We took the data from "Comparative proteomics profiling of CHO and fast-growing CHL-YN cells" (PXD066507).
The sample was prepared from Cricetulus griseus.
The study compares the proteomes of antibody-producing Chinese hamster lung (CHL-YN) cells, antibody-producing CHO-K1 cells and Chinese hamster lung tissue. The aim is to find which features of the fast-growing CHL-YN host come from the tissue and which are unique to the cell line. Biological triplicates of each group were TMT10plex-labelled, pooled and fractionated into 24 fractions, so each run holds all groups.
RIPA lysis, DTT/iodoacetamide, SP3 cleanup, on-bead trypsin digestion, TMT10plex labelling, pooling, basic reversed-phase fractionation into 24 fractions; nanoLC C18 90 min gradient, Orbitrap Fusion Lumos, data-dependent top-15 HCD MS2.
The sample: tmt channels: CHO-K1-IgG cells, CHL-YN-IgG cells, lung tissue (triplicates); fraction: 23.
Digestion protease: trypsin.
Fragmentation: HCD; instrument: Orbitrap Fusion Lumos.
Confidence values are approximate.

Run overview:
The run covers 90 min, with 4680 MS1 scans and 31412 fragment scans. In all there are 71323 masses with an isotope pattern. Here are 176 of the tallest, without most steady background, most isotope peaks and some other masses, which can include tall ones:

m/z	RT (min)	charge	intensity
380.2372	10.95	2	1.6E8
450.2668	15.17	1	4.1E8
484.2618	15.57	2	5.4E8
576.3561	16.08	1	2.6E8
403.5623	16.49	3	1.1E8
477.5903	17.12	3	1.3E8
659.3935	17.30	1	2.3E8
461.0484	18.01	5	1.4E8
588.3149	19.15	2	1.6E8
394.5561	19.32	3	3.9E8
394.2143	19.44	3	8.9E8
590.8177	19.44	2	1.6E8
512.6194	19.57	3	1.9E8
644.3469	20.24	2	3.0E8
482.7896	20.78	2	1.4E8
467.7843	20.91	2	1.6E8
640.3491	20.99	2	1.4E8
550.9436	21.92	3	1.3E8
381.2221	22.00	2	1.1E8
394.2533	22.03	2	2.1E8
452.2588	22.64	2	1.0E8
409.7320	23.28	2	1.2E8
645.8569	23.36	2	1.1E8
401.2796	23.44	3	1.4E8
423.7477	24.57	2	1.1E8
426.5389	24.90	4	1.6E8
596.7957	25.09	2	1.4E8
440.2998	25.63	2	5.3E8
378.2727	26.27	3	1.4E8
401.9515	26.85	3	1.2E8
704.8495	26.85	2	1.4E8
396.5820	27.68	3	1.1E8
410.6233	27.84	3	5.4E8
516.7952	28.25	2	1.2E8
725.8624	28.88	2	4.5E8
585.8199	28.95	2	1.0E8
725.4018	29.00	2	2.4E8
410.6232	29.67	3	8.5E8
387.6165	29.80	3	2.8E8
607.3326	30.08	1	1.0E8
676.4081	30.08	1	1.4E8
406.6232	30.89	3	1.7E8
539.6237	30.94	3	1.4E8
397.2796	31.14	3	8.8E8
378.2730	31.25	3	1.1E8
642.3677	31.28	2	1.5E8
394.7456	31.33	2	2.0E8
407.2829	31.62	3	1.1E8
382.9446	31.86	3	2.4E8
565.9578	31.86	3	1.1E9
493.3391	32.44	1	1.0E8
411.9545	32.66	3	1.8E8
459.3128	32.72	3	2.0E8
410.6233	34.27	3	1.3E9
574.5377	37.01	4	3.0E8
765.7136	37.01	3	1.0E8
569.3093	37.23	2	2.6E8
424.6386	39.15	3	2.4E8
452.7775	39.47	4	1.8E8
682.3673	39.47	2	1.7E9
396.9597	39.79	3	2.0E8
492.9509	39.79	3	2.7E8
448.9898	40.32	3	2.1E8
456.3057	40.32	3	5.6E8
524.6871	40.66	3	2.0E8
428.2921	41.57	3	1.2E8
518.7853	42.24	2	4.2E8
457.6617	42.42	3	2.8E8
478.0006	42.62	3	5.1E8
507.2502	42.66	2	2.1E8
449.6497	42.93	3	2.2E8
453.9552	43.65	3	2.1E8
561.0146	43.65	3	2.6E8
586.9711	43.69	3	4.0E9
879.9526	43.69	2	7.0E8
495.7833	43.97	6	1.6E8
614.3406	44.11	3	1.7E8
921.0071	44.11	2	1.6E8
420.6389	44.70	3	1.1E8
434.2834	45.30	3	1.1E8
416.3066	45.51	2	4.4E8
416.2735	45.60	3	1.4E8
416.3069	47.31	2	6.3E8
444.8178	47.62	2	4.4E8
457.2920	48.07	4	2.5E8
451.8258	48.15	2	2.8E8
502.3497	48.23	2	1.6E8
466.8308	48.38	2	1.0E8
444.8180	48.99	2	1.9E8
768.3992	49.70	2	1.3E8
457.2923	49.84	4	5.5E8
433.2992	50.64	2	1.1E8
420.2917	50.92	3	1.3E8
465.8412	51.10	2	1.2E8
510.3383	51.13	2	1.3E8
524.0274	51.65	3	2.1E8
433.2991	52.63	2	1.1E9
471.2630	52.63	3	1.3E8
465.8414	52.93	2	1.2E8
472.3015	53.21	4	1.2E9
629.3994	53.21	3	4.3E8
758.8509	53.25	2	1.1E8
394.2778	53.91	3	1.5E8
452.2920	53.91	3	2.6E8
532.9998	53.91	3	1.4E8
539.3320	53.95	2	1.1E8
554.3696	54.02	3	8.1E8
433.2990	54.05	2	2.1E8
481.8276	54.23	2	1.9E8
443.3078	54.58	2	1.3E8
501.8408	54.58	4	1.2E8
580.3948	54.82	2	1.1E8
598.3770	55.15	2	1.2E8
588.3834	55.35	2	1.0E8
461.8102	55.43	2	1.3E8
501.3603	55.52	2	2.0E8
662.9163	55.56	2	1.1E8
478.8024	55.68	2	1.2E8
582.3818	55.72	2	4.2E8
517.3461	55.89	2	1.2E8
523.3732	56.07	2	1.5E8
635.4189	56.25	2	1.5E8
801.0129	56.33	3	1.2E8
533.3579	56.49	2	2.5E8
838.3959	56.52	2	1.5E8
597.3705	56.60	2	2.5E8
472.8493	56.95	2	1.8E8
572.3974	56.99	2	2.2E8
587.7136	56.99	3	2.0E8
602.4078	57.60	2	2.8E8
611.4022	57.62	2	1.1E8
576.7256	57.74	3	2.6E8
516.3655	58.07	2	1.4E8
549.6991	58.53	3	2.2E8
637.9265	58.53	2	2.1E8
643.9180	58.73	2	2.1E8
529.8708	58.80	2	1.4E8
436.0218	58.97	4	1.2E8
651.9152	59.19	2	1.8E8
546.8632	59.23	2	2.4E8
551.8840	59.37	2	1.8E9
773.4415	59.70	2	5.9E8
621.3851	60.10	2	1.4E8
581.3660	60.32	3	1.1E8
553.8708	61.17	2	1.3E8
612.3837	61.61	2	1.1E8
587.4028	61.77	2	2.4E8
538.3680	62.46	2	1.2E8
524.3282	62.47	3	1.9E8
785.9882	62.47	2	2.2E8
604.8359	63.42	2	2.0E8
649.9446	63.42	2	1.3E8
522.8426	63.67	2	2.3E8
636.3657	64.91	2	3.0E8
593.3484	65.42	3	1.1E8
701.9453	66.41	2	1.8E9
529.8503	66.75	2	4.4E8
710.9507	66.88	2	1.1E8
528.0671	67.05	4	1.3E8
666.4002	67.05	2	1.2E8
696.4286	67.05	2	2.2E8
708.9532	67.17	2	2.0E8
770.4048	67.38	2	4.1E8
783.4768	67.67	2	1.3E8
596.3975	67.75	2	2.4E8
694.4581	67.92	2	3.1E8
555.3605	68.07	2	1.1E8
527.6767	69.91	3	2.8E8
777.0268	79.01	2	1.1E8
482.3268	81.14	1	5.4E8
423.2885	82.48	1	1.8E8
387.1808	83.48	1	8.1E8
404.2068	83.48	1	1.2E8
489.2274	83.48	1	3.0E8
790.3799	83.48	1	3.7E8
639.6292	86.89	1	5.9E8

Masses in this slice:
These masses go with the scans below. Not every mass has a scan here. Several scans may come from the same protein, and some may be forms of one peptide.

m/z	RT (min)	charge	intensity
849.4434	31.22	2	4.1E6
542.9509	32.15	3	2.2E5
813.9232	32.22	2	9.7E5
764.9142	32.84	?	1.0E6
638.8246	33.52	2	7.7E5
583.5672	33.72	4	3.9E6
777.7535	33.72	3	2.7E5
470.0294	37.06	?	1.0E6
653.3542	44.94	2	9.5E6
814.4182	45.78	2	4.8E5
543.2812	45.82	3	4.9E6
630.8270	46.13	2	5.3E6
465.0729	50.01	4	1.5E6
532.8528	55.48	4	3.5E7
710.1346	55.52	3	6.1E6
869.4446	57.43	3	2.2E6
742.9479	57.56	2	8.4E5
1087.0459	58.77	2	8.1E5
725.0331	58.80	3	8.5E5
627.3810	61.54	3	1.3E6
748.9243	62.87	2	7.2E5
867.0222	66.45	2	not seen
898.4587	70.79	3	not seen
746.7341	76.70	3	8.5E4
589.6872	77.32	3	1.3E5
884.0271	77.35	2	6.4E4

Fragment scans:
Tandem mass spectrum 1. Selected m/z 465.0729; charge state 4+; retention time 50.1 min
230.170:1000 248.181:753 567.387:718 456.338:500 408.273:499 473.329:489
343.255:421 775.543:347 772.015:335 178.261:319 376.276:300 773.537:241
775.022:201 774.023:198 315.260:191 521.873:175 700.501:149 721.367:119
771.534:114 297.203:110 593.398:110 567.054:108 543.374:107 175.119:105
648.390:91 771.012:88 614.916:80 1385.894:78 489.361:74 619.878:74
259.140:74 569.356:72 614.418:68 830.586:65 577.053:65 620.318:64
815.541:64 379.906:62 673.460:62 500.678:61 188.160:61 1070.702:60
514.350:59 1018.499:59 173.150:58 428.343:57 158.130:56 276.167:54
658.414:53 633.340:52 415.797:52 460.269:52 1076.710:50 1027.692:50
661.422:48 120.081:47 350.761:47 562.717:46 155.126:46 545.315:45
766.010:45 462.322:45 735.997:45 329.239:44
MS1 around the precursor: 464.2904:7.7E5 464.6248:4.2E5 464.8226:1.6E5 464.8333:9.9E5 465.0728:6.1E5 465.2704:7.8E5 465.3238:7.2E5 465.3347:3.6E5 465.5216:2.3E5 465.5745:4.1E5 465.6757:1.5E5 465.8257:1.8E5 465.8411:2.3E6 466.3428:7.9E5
Best match: (tmt)-IK(tmt)DLVK(tmt)PK(tmt)
P(correct): 0.95
Other contenders: none close
Source protein: Large ribosomal subunit protein eL29 (H671_4g12093, A0A061I857)
Fragment assignments:
230.17 whole tag
315.26 a1
343.26 b1
350.76 b2(2+)
376.28 y1
408.27 b3(2+)
415.80 y3(2+)
462.32 b6(3+)
473.33 y2
514.35 b5(2+)
521.87 y5(2+)
815.54 b3
830.59 y3
1027.69 b5

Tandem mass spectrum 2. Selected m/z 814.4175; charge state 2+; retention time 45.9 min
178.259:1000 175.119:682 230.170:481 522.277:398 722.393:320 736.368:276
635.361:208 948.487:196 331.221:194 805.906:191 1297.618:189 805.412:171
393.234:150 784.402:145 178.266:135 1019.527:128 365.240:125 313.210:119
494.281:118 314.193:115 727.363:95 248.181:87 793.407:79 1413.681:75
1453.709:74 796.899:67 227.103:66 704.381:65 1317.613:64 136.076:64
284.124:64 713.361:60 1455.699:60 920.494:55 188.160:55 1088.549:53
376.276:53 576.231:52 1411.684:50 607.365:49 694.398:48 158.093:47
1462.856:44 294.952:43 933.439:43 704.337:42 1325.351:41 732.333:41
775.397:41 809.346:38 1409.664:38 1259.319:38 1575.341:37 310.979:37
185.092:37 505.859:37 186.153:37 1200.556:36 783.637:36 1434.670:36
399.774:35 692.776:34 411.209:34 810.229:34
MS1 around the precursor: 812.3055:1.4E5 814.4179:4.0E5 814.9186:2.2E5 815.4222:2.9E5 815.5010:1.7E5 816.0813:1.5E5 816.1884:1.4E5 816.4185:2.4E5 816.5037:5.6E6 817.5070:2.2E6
Best match: (tmt)-YELSPEAYDRR
P(correct): 0.99
Other contenders: none close
Source protein: Tubulin-folding cofactor B (Tbcb, A0A9J7GNU9)
Fragment assignments:
136.08 immonium Y
158.09 y1-NH3
175.12 y1
185.09 int SP
227.10 int PE
230.17 whole tag
313.21 y2-H2O
314.19 y2-NH3
331.22 y2
365.24 a1
393.23 b1
494.28 a2
522.28 b2
576.23 int PEAYD
607.37 a3
635.36 b3
694.40 a4
704.38 b4-H2O
722.39 b4
727.36 b10(2+)
732.33 int PEAYDR
805.41 p-H2O(2+)
805.91 p-NH3(2+)
920.49 a6
948.49 b6
1019.53 b7
1088.55 y9-H2O
1297.62 b9
1453.71 b10

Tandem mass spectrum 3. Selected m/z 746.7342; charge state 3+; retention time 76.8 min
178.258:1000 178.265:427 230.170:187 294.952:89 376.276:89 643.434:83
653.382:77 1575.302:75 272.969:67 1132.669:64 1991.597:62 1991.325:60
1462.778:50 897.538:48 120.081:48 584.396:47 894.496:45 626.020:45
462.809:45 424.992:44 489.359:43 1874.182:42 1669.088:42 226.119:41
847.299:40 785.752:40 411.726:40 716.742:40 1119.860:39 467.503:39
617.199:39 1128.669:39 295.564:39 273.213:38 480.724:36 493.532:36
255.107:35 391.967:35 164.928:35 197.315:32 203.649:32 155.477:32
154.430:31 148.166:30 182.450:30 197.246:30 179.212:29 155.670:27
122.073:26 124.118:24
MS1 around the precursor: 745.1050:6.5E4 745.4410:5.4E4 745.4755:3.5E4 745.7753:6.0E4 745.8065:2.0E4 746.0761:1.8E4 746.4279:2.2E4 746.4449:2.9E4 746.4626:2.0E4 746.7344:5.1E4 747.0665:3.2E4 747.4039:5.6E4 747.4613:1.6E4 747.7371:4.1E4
Best match: no peptide assigned

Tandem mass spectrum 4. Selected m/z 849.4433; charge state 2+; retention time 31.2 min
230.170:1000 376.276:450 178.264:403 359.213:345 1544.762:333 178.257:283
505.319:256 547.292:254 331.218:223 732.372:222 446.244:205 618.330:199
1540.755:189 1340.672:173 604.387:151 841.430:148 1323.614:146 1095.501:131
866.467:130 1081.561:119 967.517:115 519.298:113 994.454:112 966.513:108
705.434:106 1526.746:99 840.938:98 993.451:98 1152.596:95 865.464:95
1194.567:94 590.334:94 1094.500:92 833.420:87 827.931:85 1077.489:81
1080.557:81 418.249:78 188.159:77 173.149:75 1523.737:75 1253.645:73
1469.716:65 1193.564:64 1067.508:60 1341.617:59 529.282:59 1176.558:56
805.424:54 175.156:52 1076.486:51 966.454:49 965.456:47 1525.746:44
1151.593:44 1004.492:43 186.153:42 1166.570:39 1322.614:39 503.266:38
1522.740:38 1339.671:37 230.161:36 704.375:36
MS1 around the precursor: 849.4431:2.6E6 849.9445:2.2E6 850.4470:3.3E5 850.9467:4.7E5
Best match: (tmt)-ESTANTC(cam)TVEK(tmt)
P(correct): 0.99
Other contenders: none close
Source protein: PHD finger protein 3 (H671_1g2434, A0A061IJH9)
Fragment assignments:
230.17 whole tag
331.22 a1
359.21 b1
376.28 y1
418.25 a2
446.24 b2
505.32 y2
519.30 a3
529.28 b3-H2O
547.29 b3
590.33 a4
604.39 y3
618.33 b4
704.38 a5
705.43 y4
732.37 b5
805.42 a6
833.42 b6
865.46 y5
965.46 a7
966.45 a7 iso1
966.51 y6
967.52 y6 iso1
993.45 b7
994.45 b7 iso1
1076.49 b8-H2O
1080.56 y7
1094.50 b8
1151.59 y8
1193.56 b9
1322.61 b10
1339.67 y10

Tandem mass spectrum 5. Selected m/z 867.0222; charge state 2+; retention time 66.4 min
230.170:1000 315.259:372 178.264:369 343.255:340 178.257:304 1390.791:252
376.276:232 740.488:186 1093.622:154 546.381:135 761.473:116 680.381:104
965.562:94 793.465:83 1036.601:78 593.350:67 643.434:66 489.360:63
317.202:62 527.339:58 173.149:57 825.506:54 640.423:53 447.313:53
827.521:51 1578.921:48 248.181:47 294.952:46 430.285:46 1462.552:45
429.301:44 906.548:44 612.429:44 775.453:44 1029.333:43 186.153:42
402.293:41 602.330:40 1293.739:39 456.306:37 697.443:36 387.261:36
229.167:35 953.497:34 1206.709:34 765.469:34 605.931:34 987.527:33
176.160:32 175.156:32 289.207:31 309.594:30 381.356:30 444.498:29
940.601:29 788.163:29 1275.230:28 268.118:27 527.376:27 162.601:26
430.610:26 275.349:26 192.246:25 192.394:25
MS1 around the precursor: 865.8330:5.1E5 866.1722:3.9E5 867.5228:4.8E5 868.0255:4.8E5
Best match: (tmt)-LPSLGAGFSQGLK(tmt)
P(correct): 0.99
Other contenders: none close
Source protein: Proline-, glutamic acid- and leucine-rich protein 1 (Pelp1, A0A8C2LCM9)
Fragment assignments:
230.17 whole tag
315.26 a1
343.26 b1
376.28 y1
489.36 y2
527.34 b3
546.38 y3
612.43 a4
640.42 b4
697.44 b5
761.47 y5
825.51 b7
965.56 y7
1036.60 y8
1093.62 y9
1206.71 y10
1293.74 y11
1390.79 y12

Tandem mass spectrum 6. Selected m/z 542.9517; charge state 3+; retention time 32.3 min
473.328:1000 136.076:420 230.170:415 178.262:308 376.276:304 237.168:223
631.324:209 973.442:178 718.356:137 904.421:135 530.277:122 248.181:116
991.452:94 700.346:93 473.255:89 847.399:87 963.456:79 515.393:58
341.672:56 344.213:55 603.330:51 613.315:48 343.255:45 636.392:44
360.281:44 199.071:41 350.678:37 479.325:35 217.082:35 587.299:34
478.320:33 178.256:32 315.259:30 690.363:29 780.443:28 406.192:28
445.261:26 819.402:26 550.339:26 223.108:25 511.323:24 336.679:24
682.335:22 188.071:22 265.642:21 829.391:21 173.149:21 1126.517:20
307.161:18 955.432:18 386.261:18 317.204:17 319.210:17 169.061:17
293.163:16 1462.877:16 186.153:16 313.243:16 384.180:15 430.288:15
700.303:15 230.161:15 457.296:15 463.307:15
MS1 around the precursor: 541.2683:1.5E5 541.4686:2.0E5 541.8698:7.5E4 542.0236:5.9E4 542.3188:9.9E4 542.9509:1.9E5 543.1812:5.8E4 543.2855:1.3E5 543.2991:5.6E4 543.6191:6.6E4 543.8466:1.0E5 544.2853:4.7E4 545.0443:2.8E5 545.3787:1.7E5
Best match: (tmt)-NEGTSEGSYPK(tmt)
P(correct): 0.99
Other contenders: none close
Source protein: MICAL-like protein 2 isoform X6 (Micall2, A0A9J7G017)
Fragment assignments:
136.08 immonium Y
199.07 int SE-H2O
217.08 int SE
230.17 whole tag
237.17 y2(2+)
344.21 b1
376.28 y1
445.26 a2
473.26 b2
473.33 y2
530.28 b3
603.33 a4
613.32 b4-H2O
631.32 b4
636.39 y3
690.36 a5
700.35 b5-H2O
718.36 b5
780.44 y5
819.40 a6
829.39 b6-H2O
847.40 b6
904.42 b7
963.46 a8
973.44 b8-H2O
991.45 b8

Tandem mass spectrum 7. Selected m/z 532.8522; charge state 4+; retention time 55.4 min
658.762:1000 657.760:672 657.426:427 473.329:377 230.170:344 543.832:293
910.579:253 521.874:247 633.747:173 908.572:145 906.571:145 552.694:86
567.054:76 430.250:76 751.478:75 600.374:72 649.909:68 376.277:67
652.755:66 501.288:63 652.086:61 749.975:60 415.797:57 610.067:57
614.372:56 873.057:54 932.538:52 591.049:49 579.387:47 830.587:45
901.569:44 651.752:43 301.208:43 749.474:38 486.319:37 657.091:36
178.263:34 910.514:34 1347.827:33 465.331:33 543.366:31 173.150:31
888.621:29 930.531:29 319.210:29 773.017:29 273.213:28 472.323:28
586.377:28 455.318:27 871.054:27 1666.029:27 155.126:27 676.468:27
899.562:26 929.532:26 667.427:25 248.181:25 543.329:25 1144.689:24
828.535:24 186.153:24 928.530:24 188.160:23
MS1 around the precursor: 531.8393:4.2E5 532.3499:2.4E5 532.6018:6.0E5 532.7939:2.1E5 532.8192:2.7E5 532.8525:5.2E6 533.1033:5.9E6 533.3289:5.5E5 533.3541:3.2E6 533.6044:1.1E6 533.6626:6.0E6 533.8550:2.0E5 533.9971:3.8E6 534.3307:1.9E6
Relative to scan 1, the neutral mass is about 271.12 Da heavier. The peaks in common include scan 1's y1, y2, y3, y3(2+) and y5(2+). Shifted by that mass, divided by the ion's charge: that scan's b1 to 614.37 (b4 here), b2(2+) to 486.32 (b5(2+) here), b3(2+) to 543.83 (b6(2+) here), b5(2+) to 649.91 (b8(2+) here), b6(3+) to 552.69 (b9(3+) here).
Best match: (tmt)-AEAIK(tmt)DLVK(tmt)PK(tmt)
P(correct): 0.99
Other contenders: none close
Source protein: Large ribosomal subunit protein eL29 (H671_4g12093, A0A061I857)
Fragment assignments:
230.17 whole tag
273.21 a1
301.21 b1
376.28 y1
415.80 y3(2+)
430.25 b2
455.32 y2-H2O
465.33 y4(2+)
473.33 y2
486.32 b5(2+)
501.29 b3
521.87 y5(2+)
543.83 b6(2+)
552.69 b9(3+)
567.05 y9(3+)
579.39 y6(2+)
586.38 a4
600.37 b7(2+)
610.07 y10(3+)
614.37 b4
649.91 b8(2+)
828.54 b9(2+)
830.59 y3

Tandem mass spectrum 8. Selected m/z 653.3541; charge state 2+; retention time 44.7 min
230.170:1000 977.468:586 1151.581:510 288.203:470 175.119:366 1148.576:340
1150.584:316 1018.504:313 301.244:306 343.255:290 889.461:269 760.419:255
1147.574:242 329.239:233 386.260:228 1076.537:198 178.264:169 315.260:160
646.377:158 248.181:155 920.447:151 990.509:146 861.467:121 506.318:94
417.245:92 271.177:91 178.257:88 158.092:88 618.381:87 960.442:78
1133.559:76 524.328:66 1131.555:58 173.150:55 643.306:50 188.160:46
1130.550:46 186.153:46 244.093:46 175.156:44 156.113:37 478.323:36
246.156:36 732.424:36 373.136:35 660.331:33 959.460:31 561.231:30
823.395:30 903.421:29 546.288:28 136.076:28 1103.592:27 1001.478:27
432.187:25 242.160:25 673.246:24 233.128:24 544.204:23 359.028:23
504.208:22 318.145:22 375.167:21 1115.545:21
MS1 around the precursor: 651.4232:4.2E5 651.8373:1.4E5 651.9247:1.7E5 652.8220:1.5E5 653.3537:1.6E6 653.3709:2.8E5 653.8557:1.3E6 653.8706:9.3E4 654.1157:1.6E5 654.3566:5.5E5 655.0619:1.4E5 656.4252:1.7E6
Best match: (tmt)-VGPYNEELR
P(correct): 0.99
Other contenders: none close
Source protein: Tubulin-folding cofactor B (Tbcb, A0A9J7GNU9)
Fragment assignments:
136.08 immonium Y
158.09 y1-NH3
175.12 y1
230.17 whole tag
244.09 int NE
271.18 y2-NH3
288.20 y2
301.24 a1
318.15 int GPY
329.24 b1
373.14 int NEE
375.17 int PYN
386.26 b2
417.25 y3
432.19 int GPYN
504.21 int PYNE
546.29 y4
618.38 a4
643.31 y5-NH3
646.38 b4
660.33 y5
732.42 a5
760.42 b5
823.40 y6
861.47 a6
889.46 b6
903.42 y7-NH3
920.45 y7
959.46 y8-H2O
960.44 y8-NH3
977.47 y8
990.51 a7
1001.48 b7-NH3
1018.50 b7

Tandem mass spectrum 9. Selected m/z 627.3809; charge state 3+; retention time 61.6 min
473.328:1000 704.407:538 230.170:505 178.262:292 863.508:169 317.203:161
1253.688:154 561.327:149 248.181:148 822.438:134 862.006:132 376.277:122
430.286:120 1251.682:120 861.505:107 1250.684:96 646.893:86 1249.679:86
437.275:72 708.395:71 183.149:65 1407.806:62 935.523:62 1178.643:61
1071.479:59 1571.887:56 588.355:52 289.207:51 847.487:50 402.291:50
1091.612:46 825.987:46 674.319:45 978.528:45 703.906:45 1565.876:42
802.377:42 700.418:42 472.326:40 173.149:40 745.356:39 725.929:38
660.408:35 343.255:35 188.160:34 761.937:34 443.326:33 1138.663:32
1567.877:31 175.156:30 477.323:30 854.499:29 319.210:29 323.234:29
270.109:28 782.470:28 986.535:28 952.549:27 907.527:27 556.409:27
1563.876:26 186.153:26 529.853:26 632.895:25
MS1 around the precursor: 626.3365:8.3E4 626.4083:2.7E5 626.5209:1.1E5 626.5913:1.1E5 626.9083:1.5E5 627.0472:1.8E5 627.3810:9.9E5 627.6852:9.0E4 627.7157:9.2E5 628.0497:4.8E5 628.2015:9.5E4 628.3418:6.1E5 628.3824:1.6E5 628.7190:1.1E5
Best match: (tmt)-SIMFNLK(tmt)DPK(tmt)
P(correct): 0.50
Other contenders: (tmt)-SLMFNLK(tmt)DPK(tmt) - 0.50
Source protein: PHD finger protein 3 (H671_1g2434, A0A061IJH9)
Fragment assignments, assuming the first:
230.17 whole tag
289.21 a1
317.20 b1
376.28 y1
402.29 a2
430.29 b2
473.33 y2
529.85 y5(2+)
561.33 b3
588.36 y3
646.89 b7(2+)
660.41 y7(2+)
700.42 int NLK(tmt)D
704.41 b8(2+)
708.40 b4
725.93 y8(2+)
782.47 y9(2+)
822.44 b5
907.53 a6
935.52 b6
1407.81 b8

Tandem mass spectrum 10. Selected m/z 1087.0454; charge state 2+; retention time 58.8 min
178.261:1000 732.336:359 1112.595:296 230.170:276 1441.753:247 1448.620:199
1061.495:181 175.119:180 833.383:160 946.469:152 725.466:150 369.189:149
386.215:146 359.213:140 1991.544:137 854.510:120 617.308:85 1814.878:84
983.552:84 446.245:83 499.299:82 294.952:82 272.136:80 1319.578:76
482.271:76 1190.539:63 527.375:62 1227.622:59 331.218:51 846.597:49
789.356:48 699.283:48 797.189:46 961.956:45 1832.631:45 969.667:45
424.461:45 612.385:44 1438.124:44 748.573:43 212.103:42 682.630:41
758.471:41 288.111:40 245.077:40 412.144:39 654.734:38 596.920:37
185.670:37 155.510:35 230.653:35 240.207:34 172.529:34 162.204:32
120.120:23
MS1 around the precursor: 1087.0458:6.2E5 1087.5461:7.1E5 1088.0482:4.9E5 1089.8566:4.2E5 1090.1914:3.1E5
Best match: (tmt)-ESGNDTIDEEELILPNR
P(correct): 0.99
Other contenders: none close
Source protein: PHD finger protein 3 (H671_1g2434, A0A061IJH9)
Fragment assignments:
175.12 y1
212.10 int PN
230.17 whole tag
245.08 int DE
272.14 y2-NH3
331.22 a1
359.21 b1
369.19 y3-NH3
386.22 y3
446.25 b2
482.27 y4-NH3
499.30 y4
612.39 y5
617.31 b4
725.47 y6
732.34 b5
833.38 b6
854.51 y7
946.47 b7
983.55 y8
1061.50 b8
1112.60 y9
1190.54 b9
1227.62 y10
1319.58 b10
1441.75 y12
1448.62 b11
1814.88 y16

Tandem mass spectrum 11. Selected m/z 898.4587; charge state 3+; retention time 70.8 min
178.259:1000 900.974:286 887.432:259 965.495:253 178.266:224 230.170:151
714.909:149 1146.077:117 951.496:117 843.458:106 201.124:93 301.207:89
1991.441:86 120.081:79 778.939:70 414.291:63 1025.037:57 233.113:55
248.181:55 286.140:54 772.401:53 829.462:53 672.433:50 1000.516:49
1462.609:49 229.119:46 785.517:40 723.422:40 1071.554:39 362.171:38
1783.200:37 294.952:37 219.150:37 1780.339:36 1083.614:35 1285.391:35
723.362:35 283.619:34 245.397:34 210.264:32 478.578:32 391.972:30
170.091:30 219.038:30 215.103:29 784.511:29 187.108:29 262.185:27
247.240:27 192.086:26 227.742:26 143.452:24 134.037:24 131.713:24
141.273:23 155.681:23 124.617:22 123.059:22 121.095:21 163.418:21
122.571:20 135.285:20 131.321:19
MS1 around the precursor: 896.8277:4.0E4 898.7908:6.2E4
Best match: (tmt)-ALGGEDDLAK(tmt)QEDEFVDLGDV
P(correct): 0.99
Other contenders: none close
Source protein: Myotubularin-related protein 12 (Mtmr12, A0A9J7FHX3)
Fragment assignments:
120.08 immonium F
215.10 y2-H2O
230.17 whole tag
233.11 y2
286.14 int DLG
301.21 b1
362.17 int FVD
414.29 b2
714.91 b10(2+)
772.40 b6
778.94 b11(2+)
843.46 b12(2+)
887.43 b7
900.97 b13(2+)
965.50 b14(2+)
1000.52 b8
1071.55 b9
1146.08 b17(2+)

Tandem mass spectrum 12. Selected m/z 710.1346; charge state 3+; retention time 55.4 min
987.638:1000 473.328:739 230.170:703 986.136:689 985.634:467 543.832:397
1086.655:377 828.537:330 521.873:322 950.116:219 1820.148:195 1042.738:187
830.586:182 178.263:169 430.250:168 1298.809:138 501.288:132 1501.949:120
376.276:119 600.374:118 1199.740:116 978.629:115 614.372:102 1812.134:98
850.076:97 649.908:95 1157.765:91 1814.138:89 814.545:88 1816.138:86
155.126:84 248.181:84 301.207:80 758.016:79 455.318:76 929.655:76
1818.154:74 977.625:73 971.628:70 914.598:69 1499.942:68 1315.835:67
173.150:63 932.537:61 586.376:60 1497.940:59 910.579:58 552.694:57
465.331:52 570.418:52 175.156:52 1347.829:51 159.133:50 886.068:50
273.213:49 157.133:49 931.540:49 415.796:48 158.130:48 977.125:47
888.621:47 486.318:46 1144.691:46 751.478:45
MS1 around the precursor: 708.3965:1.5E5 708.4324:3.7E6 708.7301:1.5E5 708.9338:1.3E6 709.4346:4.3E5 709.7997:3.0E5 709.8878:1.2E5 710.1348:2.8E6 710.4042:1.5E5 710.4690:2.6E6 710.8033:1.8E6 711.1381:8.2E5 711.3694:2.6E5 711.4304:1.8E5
The same neutral mass as scan 7, in a different charge state and at about the same time. Shared peaks include that scan's b8(2+), b9(2+), y1, y2, y3, y3(2+), y4(2+) and y5(2+).
Best match: (tmt)-AEAIK(tmt)DLVK(tmt)PK(tmt)
P(correct): 0.99
Other contenders: none close
Source protein: Large ribosomal subunit protein eL29 (H671_4g12093, A0A061I857)
Fragment assignments:
230.17 whole tag
273.21 a1
301.21 b1
376.28 y1
415.80 y3(2+)
430.25 b2
455.32 y2-H2O
465.33 y4(2+)
473.33 y2
486.32 b5(2+)
501.29 b3
521.87 y5(2+)
543.83 b6(2+)
570.42 int LVK(tmt)
586.38 a4
600.37 b7(2+)
614.37 b4
649.91 b8(2+)
758.02 y7(2+)
828.54 b9(2+)
830.59 y3
850.08 y9(2+)
914.60 y10(2+)
929.66 y4
971.63 b5
1042.74 y5
1086.66 b6
1157.77 y6
1199.74 b7
1298.81 b8

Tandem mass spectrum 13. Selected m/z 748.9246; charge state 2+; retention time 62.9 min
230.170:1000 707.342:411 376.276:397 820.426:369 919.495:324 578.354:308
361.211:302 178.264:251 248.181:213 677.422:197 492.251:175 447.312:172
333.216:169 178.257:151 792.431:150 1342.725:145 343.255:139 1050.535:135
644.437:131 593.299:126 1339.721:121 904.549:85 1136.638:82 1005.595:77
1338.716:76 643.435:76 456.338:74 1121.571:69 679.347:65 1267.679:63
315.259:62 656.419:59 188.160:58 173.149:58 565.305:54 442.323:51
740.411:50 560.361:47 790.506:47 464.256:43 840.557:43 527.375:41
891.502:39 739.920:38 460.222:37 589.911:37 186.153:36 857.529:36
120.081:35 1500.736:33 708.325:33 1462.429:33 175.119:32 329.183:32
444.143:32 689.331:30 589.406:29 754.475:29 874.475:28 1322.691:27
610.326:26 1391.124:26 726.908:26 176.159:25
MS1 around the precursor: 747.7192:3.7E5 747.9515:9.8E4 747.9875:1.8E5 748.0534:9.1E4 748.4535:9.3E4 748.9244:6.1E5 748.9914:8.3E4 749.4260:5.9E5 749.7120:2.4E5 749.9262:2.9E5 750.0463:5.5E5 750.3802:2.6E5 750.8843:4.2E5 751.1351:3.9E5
Best match: (tmt)-MMTNLVMAK(tmt)
P(correct): 0.99
Other contenders: none close
Source protein: Spastin (Spast, A0A9J7JY99)
Fragment assignments:
230.17 whole tag
329.18 int TNL
333.22 a1
361.21 b1
376.28 y1
447.31 y2
460.22 int MTNL
464.26 a2
492.25 b2
565.31 a3
578.35 y3
593.30 b3
677.42 y4
679.35 a4
689.33 b4-H2O
707.34 b4
739.92 p-H2O(2+)
740.41 p-NH3(2+)
790.51 y5
792.43 a5
820.43 b5
891.50 a6
904.55 y6
919.50 b6
1005.60 y7
1050.54 b7
1121.57 b8
1136.64 y8

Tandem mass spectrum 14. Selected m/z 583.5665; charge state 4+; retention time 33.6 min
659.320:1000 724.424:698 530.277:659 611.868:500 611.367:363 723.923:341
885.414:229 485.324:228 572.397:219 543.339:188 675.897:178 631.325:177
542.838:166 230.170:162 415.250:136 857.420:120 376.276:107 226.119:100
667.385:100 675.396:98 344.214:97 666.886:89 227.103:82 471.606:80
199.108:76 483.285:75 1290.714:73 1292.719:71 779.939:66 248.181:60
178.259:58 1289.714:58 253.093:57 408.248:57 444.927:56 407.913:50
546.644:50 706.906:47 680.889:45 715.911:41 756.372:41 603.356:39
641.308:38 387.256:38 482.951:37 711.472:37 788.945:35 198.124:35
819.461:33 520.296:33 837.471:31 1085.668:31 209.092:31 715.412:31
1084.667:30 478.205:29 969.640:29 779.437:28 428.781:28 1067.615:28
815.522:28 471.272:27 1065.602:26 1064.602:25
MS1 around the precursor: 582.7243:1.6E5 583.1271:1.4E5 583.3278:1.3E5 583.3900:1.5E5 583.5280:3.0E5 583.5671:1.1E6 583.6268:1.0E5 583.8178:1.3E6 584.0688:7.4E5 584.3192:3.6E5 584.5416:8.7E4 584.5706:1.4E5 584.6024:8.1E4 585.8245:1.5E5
Best match: (tmt)-NADEPEPQHDLQRPVK(tmt)
P(correct): 0.99
Other contenders: none close
Source protein: PHD finger protein 3 (H671_1g2434, A0A061IJH9)
Fragment assignments:
198.12 int PQ-CO
199.11 int EP-CO
209.09 int EP-H2O
226.12 int PQ
227.10 int EP
230.17 whole tag
253.09 int HD
344.21 b1
376.28 y1
387.26 a2
407.91 y8(3+)
408.25 y8(3+) iso1
415.25 b2
428.78 y5(2+)
478.21 int PQHD
482.95 y10(3+)
485.32 y6(2+)
530.28 b3
542.84 y7(2+)
543.34 y7(2+) iso1
572.40 y3
611.37 y8(2+)
611.87 y8(2+) iso1
631.33 a4
641.31 b4-H2O
659.32 b4
666.89 y9-NH3(2+)
667.39 y9-NH3(2+) iso1
675.40 y9(2+)
711.47 y4-NH3
715.41 y10-NH3(2+)
715.91 y10-NH3(2+) iso1
723.92 y10(2+)
756.37 b5
779.44 y11-H2O(2+)
857.42 a6
885.41 b6
969.64 y6
1084.67 y7
1085.67 y7 iso1

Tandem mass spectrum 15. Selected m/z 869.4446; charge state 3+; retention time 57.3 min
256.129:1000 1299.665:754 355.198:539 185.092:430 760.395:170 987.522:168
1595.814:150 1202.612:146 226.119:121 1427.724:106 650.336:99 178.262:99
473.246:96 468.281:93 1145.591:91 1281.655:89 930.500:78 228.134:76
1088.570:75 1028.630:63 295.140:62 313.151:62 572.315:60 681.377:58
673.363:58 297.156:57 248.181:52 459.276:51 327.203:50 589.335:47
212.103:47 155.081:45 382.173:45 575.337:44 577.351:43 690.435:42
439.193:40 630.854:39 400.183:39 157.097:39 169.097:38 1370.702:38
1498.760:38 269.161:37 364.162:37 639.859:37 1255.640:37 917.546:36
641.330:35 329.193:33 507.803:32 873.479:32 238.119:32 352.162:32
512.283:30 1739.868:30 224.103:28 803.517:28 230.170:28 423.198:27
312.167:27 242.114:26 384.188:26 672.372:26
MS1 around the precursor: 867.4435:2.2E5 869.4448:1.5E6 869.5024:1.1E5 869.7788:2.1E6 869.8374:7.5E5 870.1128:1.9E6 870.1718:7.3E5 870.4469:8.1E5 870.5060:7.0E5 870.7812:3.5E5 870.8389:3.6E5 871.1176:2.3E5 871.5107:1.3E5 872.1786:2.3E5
Best match: (ac)-AAAVLSGPSAGSPAGAPGGTGGLSTVGSGPR
P(correct): 0.99
Other contenders: none close
Source protein: Proline-, glutamic acid- and leucine-rich protein 1 (Pelp1, A0A8C2LCM9)
Fragment assignments:
155.08 int GP
157.10 a2
169.10 int PA
185.09 b2
212.10 int PGG
224.10 int SGP-H2O
226.12 int PAG
228.13 a3
238.12 b3-H2O
242.11 int SGP
256.13 b3
297.16 int PAGA
312.17 y3-NH3
313.15 int GPSA
327.20 a4
329.19 y3
355.20 b4
400.18 int PSAGS
468.28 b5
473.25 y5
572.32 y6
641.33 y15-H2O(2+)
650.34 y15(2+)
673.36 y7
760.40 y8
873.48 y9
930.50 y10
987.52 y11
1088.57 y12
1145.59 y13
1202.61 y14
1281.66 y15-H2O
1299.67 y15
1370.70 y16
1427.72 y17
1498.76 y18
1595.81 y19
1739.87 y21

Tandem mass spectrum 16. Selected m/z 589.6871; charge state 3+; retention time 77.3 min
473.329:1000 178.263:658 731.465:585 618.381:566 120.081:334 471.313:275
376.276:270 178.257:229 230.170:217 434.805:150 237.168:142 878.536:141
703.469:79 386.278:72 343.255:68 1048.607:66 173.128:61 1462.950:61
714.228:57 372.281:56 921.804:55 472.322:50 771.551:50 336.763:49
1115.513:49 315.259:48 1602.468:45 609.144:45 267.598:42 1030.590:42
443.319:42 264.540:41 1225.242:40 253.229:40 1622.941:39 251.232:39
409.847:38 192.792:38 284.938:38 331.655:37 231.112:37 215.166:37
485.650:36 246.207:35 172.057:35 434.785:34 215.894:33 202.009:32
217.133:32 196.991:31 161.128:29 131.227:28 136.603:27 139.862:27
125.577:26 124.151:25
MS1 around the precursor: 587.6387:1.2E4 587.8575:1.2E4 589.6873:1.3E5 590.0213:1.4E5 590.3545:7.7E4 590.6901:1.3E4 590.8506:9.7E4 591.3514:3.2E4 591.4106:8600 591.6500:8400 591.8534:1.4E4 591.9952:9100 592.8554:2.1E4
Best match: (tmt)-LQFIFTSIDPK(tmt)
P(correct): 0.99
Other contenders: none close
Source protein: Kinetochore protein SPC25 (Spc25, G3GU82)
Fragment assignments:
120.08 immonium F
230.17 whole tag
237.17 y2(2+)
315.26 a1
343.26 b1
376.28 y1
443.32 a2
471.31 b2
473.33 y2
618.38 b3
703.47 a4
731.47 b4
878.54 b5
1048.61 b7-H2O

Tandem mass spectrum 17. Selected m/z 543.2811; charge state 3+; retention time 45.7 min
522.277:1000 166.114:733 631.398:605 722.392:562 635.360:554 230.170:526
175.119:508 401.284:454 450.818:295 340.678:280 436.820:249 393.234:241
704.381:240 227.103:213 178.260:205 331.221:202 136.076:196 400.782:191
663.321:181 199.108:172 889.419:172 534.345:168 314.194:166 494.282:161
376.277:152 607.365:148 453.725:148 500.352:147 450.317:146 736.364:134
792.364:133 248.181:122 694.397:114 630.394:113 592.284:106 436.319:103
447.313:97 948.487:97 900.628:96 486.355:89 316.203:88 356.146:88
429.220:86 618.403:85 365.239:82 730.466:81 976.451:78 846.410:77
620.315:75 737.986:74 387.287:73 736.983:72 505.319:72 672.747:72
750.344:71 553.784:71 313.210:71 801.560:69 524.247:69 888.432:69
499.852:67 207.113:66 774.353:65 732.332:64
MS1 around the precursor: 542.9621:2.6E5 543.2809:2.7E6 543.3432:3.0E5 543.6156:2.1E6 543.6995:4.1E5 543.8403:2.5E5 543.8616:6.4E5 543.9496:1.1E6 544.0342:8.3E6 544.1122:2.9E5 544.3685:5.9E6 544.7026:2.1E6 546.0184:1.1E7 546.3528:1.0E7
Same neutral mass as scan 2, at another charge and at about the same time. Shared peaks include that scan's b1, b2, b3, b4, b6, y1 and y2.
Best match: (tmt)-YELSPEAYDRR
P(correct): 0.99
Other contenders: none close
Source protein: Tubulin-folding cofactor B (Tbcb, A0A9J7GNU9)
Fragment assignments:
136.08 immonium Y
166.11 y2(2+)
175.12 y1
199.11 int PE-CO
227.10 int PE
230.17 whole tag
313.21 y2-H2O
314.19 y2-NH3
331.22 y2
340.68 y5(2+)
365.24 a1
393.23 b1
429.22 y3-NH3
453.73 y7(2+)
494.28 a2
522.28 b2
553.78 y9(2+)
592.28 y4-NH3
607.37 a3
635.36 b3
663.32 y5-NH3
694.40 a4
704.38 b4-H2O
722.39 b4
732.33 int PEAYDR
792.36 y6-NH3
888.43 y7-H2O
889.42 y7-NH3
948.49 b6
976.45 y8-NH3
Probable co-eluting peptide: (tmt)-K(tmt)ITVVPSAK(tmt) (3+), giving y1 376.28, y2 447.31, y3 534.35, y4 631.40, y5 730.47, b3 801.56, b4 900.63

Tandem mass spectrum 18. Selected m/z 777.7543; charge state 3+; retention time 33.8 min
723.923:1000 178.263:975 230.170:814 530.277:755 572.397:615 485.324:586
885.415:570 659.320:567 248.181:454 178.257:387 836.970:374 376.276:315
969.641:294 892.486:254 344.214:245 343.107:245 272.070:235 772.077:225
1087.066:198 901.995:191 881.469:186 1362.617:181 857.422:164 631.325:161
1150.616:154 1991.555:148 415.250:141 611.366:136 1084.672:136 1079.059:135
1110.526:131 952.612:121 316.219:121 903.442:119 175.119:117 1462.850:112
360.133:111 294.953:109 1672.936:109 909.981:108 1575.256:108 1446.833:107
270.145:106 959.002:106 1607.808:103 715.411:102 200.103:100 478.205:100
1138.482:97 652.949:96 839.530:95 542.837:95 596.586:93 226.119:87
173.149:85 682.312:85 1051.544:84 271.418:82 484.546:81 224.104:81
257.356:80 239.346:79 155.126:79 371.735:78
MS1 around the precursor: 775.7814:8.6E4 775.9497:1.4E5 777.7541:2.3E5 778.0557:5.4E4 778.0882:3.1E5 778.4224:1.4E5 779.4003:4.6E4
The same neutral mass as scan 14, in a different charge state and at about the same time. Shared peaks include that scan's y1, y3, y6, y6(2+), y7, y7(2+), y8(2+) and y10(2+).
Best match: (tmt)-NADEPEPQHDLQRPVK(tmt)
P(correct): 0.99
Other contenders: none close
Source protein: PHD finger protein 3 (H671_1g2434, A0A061IJH9)
Fragment assignments:
226.12 int PQ
230.17 whole tag
316.22 a1
344.21 b1
376.28 y1
415.25 b2
478.21 int PQHD
485.32 y6(2+)
530.28 b3
542.84 y7(2+)
572.40 y3
611.37 y8(2+)
631.33 a4
659.32 b4
715.41 y10-NH3(2+)
723.92 y10(2+)
772.08 p-NH3(3+)
836.97 y12(2+)
839.53 y5-NH3
857.42 a6
885.42 b6
892.49 y13-H2O(2+)
952.61 y6-NH3
959.00 y14(2+)
969.64 y6
1084.67 y7
1110.53 b8
1362.62 b10
1446.83 y10
1672.94 y12

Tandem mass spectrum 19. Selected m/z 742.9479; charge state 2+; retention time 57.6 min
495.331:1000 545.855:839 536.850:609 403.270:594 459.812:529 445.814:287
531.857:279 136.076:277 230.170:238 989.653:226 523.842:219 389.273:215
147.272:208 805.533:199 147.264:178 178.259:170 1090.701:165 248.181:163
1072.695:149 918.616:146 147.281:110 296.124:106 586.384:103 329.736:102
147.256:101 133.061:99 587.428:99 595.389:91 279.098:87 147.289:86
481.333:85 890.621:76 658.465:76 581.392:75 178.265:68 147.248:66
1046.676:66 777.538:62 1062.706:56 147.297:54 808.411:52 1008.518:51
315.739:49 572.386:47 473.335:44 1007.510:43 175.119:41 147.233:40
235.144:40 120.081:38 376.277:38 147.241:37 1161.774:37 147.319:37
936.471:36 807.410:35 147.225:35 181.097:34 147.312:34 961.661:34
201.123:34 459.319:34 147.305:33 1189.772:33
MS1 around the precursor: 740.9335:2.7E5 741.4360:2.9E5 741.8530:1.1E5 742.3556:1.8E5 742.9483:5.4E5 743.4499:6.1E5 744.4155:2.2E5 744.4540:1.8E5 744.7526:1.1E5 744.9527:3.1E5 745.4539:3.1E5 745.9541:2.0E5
Best match: (tmt)-K(tmt)AFIATVYN
P(correct): 0.99
Other contenders: none close
Source protein: Kinetochore protein SPC25 (Spc25, G3GU82)
Fragment assignments:
120.08 immonium F
133.06 y1
136.08 immonium Y
201.12 int TV
230.17 whole tag
279.10 y2-NH3
296.12 y2
459.81 b4(2+)
495.33 b5(2+)
536.85 b6-H2O(2+)
545.86 b6(2+)
586.38 b7-H2O(2+)
587.43 b1
595.39 b7(2+)
658.47 b2
777.54 a3
805.53 b3
890.62 a4
918.62 b4
961.66 a5
989.65 b5
1062.71 a6
1072.70 b6-H2O
1090.70 b6
1161.77 a7
1189.77 b7

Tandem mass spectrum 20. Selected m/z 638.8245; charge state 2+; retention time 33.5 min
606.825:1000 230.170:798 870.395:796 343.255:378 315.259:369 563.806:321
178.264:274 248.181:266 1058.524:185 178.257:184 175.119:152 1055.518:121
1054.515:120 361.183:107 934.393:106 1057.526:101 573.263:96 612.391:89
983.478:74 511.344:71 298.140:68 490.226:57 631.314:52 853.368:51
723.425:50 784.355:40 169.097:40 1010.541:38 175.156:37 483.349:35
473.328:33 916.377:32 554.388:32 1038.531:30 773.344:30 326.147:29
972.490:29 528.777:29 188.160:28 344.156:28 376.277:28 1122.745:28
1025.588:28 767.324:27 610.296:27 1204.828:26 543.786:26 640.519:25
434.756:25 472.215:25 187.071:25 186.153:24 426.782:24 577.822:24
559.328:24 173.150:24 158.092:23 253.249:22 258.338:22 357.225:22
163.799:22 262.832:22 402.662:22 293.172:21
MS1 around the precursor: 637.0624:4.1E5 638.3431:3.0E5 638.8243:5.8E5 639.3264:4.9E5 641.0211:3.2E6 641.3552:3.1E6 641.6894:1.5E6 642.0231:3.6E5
Best match: (tmt)-LPAEM(ox)EGER
P(correct): 0.99
Other contenders: none close
Source protein: tRNA(His) guanylyltransferase (Thg1l, A0A3L7HB38)
Fragment assignments:
158.09 y1-NH3
175.12 y1
230.17 whole tag
315.26 a1
343.26 b1
344.16 y3-NH3
361.18 y3
472.22 y4-H2O
483.35 a3
490.23 y4
511.34 b3
573.26 y5-CH4SO
606.83 p-CH4SO(2+)
723.43 b5-CH4SO
773.34 y7-CH4SO
870.40 y8-CH4SO
916.38 y8-H2O
934.39 y8
1038.53 b8-CH4SO

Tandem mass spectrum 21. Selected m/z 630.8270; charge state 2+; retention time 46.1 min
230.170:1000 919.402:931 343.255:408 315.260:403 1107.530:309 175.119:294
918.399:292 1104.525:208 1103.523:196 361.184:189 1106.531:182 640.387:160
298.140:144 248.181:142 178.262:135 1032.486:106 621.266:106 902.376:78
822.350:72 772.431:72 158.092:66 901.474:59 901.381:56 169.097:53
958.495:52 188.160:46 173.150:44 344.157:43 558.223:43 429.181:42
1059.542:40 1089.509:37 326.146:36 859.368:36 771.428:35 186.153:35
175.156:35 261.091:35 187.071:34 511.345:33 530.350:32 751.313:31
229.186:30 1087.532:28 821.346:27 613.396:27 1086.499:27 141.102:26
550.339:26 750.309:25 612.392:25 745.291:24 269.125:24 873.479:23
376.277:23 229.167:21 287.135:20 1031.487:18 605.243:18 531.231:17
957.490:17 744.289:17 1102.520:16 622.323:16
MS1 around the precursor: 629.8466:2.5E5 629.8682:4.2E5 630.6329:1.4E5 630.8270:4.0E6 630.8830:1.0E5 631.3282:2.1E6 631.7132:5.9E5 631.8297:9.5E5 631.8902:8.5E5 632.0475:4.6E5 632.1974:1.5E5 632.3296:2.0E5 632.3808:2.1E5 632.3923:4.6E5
Compared with scan 20, this peptide measures about 15.99 Da lighter. The peaks in common include scan 20's b1, b3, y1 and y3. Moved by the same mass: that scan's y8 to 918.40.
Best match: (tmt)-LPAEMEGER
P(correct): 0.99
Other contenders: none close
Source protein: tRNA(His) guanylyltransferase (Thg1l, A0A3L7HB38)
Fragment assignments:
158.09 y1-NH3
175.12 y1
230.17 whole tag
287.14 y2-NH3
298.14 int PAE
315.26 a1
343.26 b1
344.16 y3-NH3
361.18 y3
429.18 int PAEM
511.35 b3
558.22 int PAEME
612.39 a4
621.27 y5
640.39 b4
750.31 y6
771.43 b5
821.35 y7
901.38 y8-NH3
918.40 y8
957.49 b7

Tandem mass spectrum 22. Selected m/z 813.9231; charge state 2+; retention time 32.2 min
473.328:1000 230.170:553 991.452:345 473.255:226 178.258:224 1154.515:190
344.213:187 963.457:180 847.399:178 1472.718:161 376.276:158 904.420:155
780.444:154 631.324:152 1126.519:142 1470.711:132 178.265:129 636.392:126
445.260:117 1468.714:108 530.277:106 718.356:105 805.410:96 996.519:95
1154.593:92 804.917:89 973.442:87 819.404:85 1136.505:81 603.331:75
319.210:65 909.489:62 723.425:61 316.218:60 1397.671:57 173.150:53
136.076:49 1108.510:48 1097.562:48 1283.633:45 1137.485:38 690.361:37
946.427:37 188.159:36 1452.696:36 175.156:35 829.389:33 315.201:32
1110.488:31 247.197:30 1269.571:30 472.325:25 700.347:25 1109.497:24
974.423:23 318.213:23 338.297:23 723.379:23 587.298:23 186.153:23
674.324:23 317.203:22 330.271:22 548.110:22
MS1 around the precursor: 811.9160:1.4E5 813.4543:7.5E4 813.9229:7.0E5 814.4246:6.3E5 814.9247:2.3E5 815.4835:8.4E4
The same neutral mass as scan 6, in a different charge state and at about the same time. Recurring here: scan 6's b5, b6, b7, b8, y1, y2, y3 and y5.
Best match: (tmt)-NEGTSEGSYPK(tmt)
P(correct): 0.99
Other contenders: none close
Source protein: MICAL-like protein 2 isoform X6 (Micall2, A0A9J7G017)
Fragment assignments:
136.08 immonium Y
230.17 whole tag
316.22 a1
344.21 b1
376.28 y1
445.26 a2
473.26 b2
473.33 y2
530.28 b3
603.33 a4
631.32 b4
636.39 y3
690.36 a5
700.35 b5-H2O
718.36 b5
723.43 y4
780.44 y5
804.92 p-H2O(2+)
805.41 p-NH3(2+)
819.40 a6
829.39 b6-H2O
847.40 b6
904.42 b7
909.49 y6
963.46 a8
973.44 b8-H2O
974.42 b8-NH3
991.45 b8
996.52 y7
1097.56 y8
1126.52 a9
1136.51 b9-H2O
1137.49 b9-NH3
1154.52 b9
1154.59 y9
1283.63 y10

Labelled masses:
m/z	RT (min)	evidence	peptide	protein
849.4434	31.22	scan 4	(tmt)-ESTANTC(cam)TVEK(tmt)	PHD finger protein 3 (A0A061IJH9)
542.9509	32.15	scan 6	(tmt)-NEGTSEGSYPK(tmt)	Micall2
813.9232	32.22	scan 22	(tmt)-NEGTSEGSYPK(tmt)	Micall2
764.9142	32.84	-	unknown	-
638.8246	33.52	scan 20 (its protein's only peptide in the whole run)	(tmt)-LPAEM(ox)EGER	Thg1l (rests on one peptide)
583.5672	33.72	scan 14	(tmt)-NADEPEPQHDLQRPVK(tmt)	PHD finger protein 3 (A0A061IJH9)
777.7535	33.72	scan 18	(tmt)-NADEPEPQHDLQRPVK(tmt)	PHD finger protein 3 (A0A061IJH9)
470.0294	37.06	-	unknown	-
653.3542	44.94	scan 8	(tmt)-VGPYNEELR	Tbcb
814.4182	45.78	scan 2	(tmt)-YELSPEAYDRR	Tbcb
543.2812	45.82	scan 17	(tmt)-YELSPEAYDRR	Tbcb
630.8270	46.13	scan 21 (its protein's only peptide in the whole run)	(tmt)-LPAEMEGER	Thg1l (rests on one peptide)
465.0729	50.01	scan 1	(tmt)-IK(tmt)DLVK(tmt)PK(tmt)	Large ribosomal subunit protein eL29 (A0A061I857)
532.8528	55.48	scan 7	(tmt)-AEAIK(tmt)DLVK(tmt)PK(tmt)	Large ribosomal subunit protein eL29 (A0A061I857)
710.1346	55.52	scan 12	(tmt)-AEAIK(tmt)DLVK(tmt)PK(tmt)	Large ribosomal subunit protein eL29 (A0A061I857)
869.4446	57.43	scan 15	(ac)-AAAVLSGPSAGSPAGAPGGTGGLSTVGSGPR	Pelp1
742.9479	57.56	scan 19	(tmt)-K(tmt)AFIATVYN	Spc25
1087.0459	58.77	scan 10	(tmt)-ESGNDTIDEEELILPNR	PHD finger protein 3 (A0A061IJH9)
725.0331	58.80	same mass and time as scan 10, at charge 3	(tmt)-ESGNDTIDEEELILPNR	PHD finger protein 3 (A0A061IJH9)
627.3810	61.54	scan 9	(tmt)-SIMFNLK(tmt)DPK(tmt) (I or L uncertain)	PHD finger protein 3 (A0A061IJH9)
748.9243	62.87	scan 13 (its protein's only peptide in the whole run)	(tmt)-MMTNLVMAK(tmt)	Spast (rests on one peptide)
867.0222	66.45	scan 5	(tmt)-LPSLGAGFSQGLK(tmt)	Pelp1
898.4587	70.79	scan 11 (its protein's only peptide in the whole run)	(tmt)-ALGGEDDLAK(tmt)QEDEFVDLGDV	Mtmr12 (rests on one peptide)
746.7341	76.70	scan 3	unknown	-
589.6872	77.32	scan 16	(tmt)-LQFIFTSIDPK(tmt)	Spc25
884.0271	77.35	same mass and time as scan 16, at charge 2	(tmt)-LQFIFTSIDPK(tmt)	Spc25

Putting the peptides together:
- Scans 1, 7 and 12: 2 peptides of Large ribosomal subunit protein eL29 (H671_4g12093, A0A061I857). These scans cover residues 513-523 of its 600 residues.
- Scans 2, 8 and 17: 2 peptides of Tubulin-folding cofactor B (Tbcb, A0A9J7GNU9). These scans cover residues 107-117 and 130-138 of its 244 residues.
- Scans 4, 9, 10, 14 and 18: 4 peptides of PHD finger protein 3 (H671_1g2434, A0A061IJH9). These scans cover residues 149-165, 565-580, 914-924 and 1018-1027 of its 2058 residues.
- Scans 5 and 15: 2 peptides of Proline-, glutamic acid- and leucine-rich protein 1 (Pelp1, A0A8C2LCM9). These scans cover residues 2-32 and 243-255 of its 1141 residues.
- Scans 16 and 19: 2 peptides of Kinetochore protein SPC25 (Spc25, G3GU82). These scans cover residues 156-166 and 218-226 of its 226 residues.